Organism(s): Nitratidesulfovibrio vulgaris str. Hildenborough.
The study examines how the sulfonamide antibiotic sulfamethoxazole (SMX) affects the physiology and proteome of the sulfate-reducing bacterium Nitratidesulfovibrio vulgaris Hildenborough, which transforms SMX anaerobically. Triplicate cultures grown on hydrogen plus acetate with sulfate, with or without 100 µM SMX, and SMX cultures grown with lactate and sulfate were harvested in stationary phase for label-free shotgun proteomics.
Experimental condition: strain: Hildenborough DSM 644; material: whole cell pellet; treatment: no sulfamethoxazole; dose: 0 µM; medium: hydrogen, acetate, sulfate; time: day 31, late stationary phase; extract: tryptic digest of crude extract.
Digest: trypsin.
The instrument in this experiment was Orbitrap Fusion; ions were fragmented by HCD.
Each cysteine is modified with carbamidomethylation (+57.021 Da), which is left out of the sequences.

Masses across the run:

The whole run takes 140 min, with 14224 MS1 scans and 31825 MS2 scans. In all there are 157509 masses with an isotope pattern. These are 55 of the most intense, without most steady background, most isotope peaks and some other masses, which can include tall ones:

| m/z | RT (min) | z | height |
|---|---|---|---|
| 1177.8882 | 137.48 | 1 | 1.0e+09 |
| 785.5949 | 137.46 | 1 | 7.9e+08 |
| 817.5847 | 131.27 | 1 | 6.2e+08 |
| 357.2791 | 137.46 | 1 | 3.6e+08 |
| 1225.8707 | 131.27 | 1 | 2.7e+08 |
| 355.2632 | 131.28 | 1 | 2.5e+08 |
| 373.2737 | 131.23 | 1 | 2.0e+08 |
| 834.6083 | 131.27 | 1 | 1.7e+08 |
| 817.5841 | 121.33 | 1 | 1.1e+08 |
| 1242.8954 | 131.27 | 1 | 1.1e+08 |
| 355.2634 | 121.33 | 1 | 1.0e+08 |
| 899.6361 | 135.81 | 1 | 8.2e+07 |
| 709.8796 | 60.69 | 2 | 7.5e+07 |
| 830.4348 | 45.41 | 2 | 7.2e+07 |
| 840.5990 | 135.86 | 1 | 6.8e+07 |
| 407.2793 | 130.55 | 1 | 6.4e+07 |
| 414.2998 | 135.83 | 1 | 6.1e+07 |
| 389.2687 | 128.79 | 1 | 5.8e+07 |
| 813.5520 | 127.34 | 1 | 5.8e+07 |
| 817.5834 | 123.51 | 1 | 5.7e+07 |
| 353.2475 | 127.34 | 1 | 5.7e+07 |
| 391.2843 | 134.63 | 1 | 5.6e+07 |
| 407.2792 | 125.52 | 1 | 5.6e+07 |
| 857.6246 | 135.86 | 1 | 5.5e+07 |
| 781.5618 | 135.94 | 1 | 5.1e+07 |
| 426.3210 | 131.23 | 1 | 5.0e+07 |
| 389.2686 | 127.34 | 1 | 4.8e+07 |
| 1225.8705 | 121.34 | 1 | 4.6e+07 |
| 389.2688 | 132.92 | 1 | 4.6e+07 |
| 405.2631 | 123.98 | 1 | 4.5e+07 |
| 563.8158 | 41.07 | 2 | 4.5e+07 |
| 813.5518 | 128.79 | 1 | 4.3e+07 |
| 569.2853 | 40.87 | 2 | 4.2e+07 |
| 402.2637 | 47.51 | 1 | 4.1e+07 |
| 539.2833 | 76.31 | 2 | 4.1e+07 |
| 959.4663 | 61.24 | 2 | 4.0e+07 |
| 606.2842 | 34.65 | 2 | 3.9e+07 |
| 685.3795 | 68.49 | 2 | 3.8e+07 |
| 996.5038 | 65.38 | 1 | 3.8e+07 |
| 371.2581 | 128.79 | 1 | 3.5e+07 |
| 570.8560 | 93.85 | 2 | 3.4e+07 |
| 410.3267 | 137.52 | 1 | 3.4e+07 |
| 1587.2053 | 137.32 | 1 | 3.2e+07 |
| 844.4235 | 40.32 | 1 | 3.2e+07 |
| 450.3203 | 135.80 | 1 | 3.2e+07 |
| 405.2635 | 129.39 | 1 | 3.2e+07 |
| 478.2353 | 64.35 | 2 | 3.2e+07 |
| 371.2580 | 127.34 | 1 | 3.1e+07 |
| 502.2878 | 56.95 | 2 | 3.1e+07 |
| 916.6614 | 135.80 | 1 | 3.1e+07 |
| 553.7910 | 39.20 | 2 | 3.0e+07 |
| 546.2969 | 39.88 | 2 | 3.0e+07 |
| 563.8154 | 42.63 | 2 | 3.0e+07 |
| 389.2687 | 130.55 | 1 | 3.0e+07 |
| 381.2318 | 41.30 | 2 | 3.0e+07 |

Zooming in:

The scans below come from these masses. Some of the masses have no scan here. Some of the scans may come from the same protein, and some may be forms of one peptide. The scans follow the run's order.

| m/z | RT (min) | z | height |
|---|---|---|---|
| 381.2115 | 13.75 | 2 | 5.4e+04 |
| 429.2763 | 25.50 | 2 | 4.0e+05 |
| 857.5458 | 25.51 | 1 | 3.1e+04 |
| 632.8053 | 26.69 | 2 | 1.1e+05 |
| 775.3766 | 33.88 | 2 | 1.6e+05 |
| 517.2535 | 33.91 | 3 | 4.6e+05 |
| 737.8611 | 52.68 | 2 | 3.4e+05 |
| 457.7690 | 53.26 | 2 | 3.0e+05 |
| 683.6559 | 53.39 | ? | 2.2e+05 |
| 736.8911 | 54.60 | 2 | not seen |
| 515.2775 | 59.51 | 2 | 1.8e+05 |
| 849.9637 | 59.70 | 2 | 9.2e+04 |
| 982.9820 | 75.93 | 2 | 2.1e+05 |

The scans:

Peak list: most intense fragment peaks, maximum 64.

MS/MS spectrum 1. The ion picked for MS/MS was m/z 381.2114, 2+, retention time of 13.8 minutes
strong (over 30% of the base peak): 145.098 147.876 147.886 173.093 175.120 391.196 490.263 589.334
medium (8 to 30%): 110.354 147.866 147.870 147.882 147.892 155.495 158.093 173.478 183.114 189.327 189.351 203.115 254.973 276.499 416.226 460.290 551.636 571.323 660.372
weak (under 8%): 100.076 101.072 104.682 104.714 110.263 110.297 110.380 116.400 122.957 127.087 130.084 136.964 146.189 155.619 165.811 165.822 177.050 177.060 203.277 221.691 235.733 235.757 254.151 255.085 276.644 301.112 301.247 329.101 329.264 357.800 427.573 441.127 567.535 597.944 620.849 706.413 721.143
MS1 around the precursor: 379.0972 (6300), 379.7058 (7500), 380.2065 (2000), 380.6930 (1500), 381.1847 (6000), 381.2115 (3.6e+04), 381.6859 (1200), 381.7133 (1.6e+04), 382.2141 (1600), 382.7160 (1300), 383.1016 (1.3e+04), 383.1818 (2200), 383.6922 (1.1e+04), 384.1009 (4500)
Call: ATVVSER, probability 0.50
Source protein: TPR domain protein (DVU_2070, Q72AC7), if the peptide is right
Peak labels: 145.098 [a2] | 158.093 [y1-NH3] | 173.093 [b2] | 175.120 [y1] | 254.151 [b3-H2O] | 391.196 [y3] | 490.263 [y4] | 571.323 [y5-H2O] | 589.334 [y5]

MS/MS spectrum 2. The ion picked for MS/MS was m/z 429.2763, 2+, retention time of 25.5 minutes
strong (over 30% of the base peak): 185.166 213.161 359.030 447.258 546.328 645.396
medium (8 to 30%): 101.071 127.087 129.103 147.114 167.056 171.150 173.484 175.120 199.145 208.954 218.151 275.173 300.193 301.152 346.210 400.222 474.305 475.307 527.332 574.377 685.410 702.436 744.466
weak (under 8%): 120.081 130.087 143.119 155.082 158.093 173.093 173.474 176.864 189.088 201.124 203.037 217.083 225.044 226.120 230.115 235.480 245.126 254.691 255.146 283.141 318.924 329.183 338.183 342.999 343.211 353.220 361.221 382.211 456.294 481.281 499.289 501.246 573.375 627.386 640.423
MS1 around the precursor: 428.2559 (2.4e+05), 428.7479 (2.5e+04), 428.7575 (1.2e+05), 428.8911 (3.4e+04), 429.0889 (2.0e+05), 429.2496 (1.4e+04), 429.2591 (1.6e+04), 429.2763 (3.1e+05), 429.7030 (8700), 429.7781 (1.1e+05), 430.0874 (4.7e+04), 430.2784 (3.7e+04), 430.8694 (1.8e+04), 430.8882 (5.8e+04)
Call: IVVVTAGAK, probability 0.99
Source protein: L-lactate dehydrogenase (ldh, P62051)
Peak labels: 129.103 [y1-H2O] | 130.087 [y1-NH3] | 147.114 [y1] | 171.150 [internal VV-CO] | 173.093 [internal TA] | 185.166 [a2] | 199.145 [internal VV] | 201.124 [y2-NH3] | 213.161 [b2] | 218.151 [y2] | 230.115 [internal TAG] | 275.173 [y3] | 300.193 [internal VVT] | 301.152 [internal TAGA] | 329.183 [y4-NH3] | 346.210 [y4] | 447.258 [y5] | 546.328 [y6] | 627.386 [y7-H2O] | 645.396 [y7] | 744.466 [y8]
Probably mixed in: GPQVIVSR (2+, m/z 428.26): 155.082 [b2] | 175.120 [y1] | 283.141 [b3] | 361.221 [y3] | 382.211 [b4] | 474.305 [y4] | 573.375 [y5]

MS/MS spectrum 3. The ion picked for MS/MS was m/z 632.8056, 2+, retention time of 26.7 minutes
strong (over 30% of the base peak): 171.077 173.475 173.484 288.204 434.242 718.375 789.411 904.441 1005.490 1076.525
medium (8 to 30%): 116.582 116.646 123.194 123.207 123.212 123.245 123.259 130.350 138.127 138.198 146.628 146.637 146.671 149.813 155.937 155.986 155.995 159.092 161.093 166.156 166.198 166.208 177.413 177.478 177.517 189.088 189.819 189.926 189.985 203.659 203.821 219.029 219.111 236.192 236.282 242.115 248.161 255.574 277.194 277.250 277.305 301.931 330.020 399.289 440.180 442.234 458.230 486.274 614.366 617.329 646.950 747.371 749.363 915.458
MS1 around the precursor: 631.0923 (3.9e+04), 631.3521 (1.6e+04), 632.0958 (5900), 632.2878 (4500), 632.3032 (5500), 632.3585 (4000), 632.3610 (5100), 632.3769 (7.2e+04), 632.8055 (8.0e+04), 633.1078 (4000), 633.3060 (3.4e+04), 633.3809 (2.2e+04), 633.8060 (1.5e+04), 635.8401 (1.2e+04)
Call: TSATDATVDDLR, probability 0.99
Source protein: TPR domain protein (DVU_2070, Q72AC7)
Peak labels: 161.093 [a2] | 171.077 [b2-H2O] | 189.088 [b2] | 242.115 [b3-H2O] | 288.204 [y2] | 617.329 [y5] | 718.375 [y6] | 789.411 [y7] | 904.441 [y8] | 1005.490 [y9] | 1076.525 [y10]

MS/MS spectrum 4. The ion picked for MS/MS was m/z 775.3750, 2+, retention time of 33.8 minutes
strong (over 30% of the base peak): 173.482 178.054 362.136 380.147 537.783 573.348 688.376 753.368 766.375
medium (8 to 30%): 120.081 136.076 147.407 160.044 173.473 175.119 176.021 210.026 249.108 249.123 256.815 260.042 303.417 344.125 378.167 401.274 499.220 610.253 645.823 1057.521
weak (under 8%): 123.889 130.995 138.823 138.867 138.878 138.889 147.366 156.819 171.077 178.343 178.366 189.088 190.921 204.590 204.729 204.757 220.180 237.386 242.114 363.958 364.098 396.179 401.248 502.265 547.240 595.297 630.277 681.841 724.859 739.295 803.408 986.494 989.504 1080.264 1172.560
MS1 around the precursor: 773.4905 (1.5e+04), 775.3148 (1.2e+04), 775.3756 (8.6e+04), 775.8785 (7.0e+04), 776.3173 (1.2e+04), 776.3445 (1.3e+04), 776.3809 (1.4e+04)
Call: TSATDATVDDLRER, probability 0.99
Source protein: TPR domain protein (DVU_2070, Q72AC7)
Peak labels: 171.077 [b2-H2O] | 175.119 [y1] | 189.088 [b2] | 242.114 [b3-H2O] | 502.265 [y8^2] | 537.783 [y9^2] | 547.240 [b6] | 573.348 [y4] | 595.297 [y10^2] | 630.277 [b7-H2O] | 645.823 [y11^2] | 688.376 [y5] | 724.859 [y13^2] | 766.375 [precursor-H2O^2] | 803.408 [y6] | 986.494 [y8-NH3] | 1057.521 [y9-NH3] | 1172.560 [y10-NH3]

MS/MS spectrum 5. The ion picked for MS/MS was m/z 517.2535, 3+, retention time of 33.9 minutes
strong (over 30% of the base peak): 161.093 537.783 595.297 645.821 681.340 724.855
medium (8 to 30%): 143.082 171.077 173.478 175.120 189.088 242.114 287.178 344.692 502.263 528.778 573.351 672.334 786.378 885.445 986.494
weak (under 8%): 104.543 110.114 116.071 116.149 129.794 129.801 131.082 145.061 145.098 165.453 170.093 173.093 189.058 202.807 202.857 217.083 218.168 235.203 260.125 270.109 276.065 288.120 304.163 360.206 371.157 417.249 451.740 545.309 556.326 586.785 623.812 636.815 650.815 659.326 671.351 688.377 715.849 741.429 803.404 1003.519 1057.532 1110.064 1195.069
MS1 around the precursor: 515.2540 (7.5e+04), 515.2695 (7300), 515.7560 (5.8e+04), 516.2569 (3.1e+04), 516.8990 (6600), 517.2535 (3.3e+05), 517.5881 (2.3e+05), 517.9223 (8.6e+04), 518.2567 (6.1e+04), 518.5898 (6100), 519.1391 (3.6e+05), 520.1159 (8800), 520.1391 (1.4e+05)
The same neutral mass as scan 4, in a different charge state and at about the same time. The peaks in common include scan 4's y4, y5, y6, y8^2, y9^2, y10^2, y11^2 and y13^2.
Call: TSATDATVDDLRER, probability 0.99
Source protein: TPR domain protein (DVU_2070, Q72AC7)
Peak labels: 145.098 [internal AT-CO] | 161.093 [a2] | 171.077 [b2-H2O] | 173.093 [internal AT] | 175.120 [y1] | 189.088 [b2] | 217.083 [internal TD] | 242.114 [b3-H2O] | 260.125 [b3] | 270.109 [internal ATD-H2O] | 287.178 [y4^2] | 288.120 [internal ATD] | 304.163 [y2] | 344.692 [y5^2] | 451.740 [y7^2] | 502.263 [y8^2] | 528.778 [y9-H2O^2] | 537.783 [y9^2] | 556.326 [y4-NH3] | 573.351 [y4] | 586.785 [y10-NH3^2] | 595.297 [y10^2] | 636.815 [y11-H2O^2] | 645.821 [y11^2] | 671.351 [y5-NH3] | 672.334 [y12-H2O^2] | 681.340 [y12^2] | 688.377 [y5] | 715.849 [y13-H2O^2] | 724.855 [y13^2] | 786.378 [y6-NH3] | 803.404 [y6] | 885.445 [y7-NH3] | 986.494 [y8-NH3] | 1003.519 [y8] | 1057.532 [y9-NH3]

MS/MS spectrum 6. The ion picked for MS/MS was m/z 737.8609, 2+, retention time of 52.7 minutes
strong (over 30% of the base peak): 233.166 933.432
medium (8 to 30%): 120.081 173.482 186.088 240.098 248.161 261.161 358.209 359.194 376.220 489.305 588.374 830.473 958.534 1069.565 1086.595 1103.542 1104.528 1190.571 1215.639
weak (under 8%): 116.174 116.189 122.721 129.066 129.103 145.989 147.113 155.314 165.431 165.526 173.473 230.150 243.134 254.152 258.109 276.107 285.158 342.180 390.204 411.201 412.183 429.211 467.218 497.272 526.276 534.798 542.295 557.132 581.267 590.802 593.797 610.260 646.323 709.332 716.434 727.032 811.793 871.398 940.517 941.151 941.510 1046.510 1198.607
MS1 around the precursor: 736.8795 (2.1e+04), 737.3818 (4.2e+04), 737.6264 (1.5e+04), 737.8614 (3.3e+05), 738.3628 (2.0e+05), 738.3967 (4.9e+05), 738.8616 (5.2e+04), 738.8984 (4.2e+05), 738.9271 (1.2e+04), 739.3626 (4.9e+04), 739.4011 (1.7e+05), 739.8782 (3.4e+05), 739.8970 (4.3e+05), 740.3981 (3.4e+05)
Call: ANVSGIPVAEMCAR, probability 0.90
Source protein: L-lactate dehydrogenase (ldh, P62051)
Peak labels: 186.088 [b2] | 285.158 [b3] | 411.201 [b5-H2O] | 412.183 [b5-NH3] | 429.211 [b5] | 467.218 [y8^2] | 542.295 [b6] | 933.432 [y8] | 1046.510 [y9] | 1103.542 [y10] | 1190.571 [y11]

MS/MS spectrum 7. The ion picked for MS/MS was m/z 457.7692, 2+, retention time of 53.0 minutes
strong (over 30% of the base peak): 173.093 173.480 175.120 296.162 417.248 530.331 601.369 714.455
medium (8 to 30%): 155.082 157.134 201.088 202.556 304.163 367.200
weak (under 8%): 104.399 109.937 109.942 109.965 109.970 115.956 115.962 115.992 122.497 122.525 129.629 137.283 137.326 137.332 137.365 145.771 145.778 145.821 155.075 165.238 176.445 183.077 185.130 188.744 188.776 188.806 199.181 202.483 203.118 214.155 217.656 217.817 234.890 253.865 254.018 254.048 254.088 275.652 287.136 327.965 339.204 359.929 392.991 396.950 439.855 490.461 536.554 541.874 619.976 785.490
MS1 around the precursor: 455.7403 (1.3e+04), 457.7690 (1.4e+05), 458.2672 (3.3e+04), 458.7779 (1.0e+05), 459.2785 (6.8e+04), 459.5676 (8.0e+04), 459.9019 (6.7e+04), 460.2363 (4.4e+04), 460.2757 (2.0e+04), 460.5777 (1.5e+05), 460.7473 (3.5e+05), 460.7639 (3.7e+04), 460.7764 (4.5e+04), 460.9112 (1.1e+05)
Call: EALALLER, probability 0.99
Source protein: TPR domain protein (DVU_2070, Q72AC7)
Peak labels: 157.134 [internal AL-CO] | 173.093 [a2] | 175.120 [y1] | 183.077 [b2-H2O] | 185.130 [internal AL] | 201.088 [b2] | 287.136 [y2-NH3] | 296.162 [b3-H2O] | 304.163 [y2] | 367.200 [b4-H2O] | 417.248 [y3] | 530.331 [y4] | 601.369 [y5] | 714.455 [y6] | 785.490 [y7]

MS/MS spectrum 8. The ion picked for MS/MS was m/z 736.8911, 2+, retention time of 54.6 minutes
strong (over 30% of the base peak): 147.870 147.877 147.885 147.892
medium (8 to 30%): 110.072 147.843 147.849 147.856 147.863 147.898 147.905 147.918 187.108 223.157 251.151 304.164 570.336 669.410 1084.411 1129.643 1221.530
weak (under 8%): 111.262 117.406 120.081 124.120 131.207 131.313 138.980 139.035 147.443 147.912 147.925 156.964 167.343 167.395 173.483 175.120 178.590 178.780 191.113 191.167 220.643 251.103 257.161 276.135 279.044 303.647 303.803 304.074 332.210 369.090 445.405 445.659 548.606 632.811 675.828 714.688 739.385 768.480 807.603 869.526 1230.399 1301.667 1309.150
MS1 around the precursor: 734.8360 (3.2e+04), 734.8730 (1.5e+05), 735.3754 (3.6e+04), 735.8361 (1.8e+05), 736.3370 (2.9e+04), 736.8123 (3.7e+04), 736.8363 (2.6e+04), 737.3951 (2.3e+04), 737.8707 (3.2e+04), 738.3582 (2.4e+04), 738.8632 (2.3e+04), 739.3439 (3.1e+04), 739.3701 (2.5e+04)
Call: DVEPYTVVAGVPAR, probability 0.90
Source protein: Acetyltransferase, CysE/LacA/LpxA/NodL family (DVU_0340, Q72F74)
Peak labels: 175.120 [y1] | 187.108 [a2] | 570.336 [y6] | 669.410 [y7] | 768.480 [y8] | 869.526 [y9] | 1129.643 [y11]

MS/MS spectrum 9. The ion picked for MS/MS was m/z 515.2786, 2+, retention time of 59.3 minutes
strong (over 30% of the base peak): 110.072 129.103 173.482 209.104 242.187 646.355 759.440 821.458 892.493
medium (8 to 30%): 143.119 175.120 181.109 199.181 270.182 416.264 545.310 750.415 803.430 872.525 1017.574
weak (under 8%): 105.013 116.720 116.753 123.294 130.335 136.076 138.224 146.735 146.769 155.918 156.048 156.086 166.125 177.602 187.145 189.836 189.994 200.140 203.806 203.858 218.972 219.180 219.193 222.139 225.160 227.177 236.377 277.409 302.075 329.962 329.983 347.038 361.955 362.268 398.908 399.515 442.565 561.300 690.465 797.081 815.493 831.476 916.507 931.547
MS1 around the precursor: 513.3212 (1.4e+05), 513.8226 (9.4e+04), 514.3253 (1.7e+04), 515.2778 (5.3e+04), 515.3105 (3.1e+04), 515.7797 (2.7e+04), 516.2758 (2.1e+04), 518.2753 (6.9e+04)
Call: HAAYEIIGR, probability 0.95
Source protein: L-lactate dehydrogenase (ldh, P62051)
Peak labels: 110.072 [H immonium] | 136.076 [Y immonium] | 175.120 [y1] | 181.109 [a2] | 209.104 [b2] | 750.415 [y6] | 821.458 [y7] | 892.493 [y8]

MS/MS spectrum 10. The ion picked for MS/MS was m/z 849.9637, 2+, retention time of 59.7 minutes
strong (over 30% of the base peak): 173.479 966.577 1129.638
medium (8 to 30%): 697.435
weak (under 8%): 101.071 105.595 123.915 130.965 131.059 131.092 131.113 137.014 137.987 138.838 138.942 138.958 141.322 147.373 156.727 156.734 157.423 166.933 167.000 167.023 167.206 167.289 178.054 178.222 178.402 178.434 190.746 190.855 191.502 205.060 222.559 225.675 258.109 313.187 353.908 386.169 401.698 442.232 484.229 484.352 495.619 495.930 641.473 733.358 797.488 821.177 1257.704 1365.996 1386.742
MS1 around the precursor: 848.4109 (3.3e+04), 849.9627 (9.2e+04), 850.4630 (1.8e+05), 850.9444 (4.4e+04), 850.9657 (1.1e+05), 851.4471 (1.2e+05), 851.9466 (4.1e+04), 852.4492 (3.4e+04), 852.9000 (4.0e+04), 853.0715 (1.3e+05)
Call: ALQEQYPATPAAVLAR, probability 0.90
Source protein: TPR domain protein (DVU_2070, Q72AC7)
Peak labels: 101.071 [Q immonium] | 258.109 [internal QE] | 313.187 [b3] | 386.169 [internal QEQ] | 442.232 [b4] | 697.435 [y7] | 733.358 [b6] | 966.577 [y10] | 1129.638 [y11] | 1257.704 [y12] | 1386.742 [y13]

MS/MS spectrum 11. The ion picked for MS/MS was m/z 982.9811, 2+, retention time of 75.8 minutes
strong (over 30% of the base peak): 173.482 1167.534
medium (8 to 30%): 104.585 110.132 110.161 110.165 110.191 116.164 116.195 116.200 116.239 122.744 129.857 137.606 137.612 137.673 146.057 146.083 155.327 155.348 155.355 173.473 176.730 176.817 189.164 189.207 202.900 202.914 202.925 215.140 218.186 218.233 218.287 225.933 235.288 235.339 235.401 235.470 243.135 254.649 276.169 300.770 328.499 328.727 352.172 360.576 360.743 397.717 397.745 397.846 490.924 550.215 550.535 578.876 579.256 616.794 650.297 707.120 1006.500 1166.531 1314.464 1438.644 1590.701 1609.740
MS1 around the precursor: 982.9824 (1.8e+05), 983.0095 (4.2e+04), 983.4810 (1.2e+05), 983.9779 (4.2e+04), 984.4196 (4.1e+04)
Call: not identified

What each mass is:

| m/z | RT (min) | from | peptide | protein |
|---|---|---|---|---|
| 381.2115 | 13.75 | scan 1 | ATVVSER (uncertain) | TPR domain protein (Q72AC7), if the peptide is right |
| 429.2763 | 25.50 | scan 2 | IVVVTAGAK | ldh |
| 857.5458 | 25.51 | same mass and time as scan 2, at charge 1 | IVVVTAGAK | ldh |
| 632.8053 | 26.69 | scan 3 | TSATDATVDDLR | TPR domain protein (Q72AC7) |
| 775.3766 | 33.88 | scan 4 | TSATDATVDDLRER | TPR domain protein (Q72AC7) |
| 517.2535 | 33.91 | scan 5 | TSATDATVDDLRER | TPR domain protein (Q72AC7) |
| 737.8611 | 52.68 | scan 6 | ANVSGIPVAEMCAR | ldh |
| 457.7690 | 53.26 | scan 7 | EALALLER | TPR domain protein (Q72AC7) |
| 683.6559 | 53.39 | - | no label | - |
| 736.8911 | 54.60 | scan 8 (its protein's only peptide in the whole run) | DVEPYTVVAGVPAR | Acetyltransferase, CysE/LacA/LpxA/NodL family (Q72F74) (rests on one peptide) |
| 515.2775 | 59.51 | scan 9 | HAAYEIIGR | ldh |
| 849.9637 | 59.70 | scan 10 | ALQEQYPATPAAVLAR | TPR domain protein (Q72AC7) |
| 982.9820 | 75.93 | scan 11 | no label | - |

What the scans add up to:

- Scans 2, 6 and 9: 3 peptides of L-lactate dehydrogenase (ldh, P62051). These scans cover residues 71-79, 184-197 and 216-224 of its 309 residues.
- Scans 3, 4, 5, 7 and 10: 4 peptides of TPR domain protein (DVU_2070, Q72AC7). These scans cover residues 59-72, 143-150 and 236-251 of its 257 residues. Scan 1 may belong here too.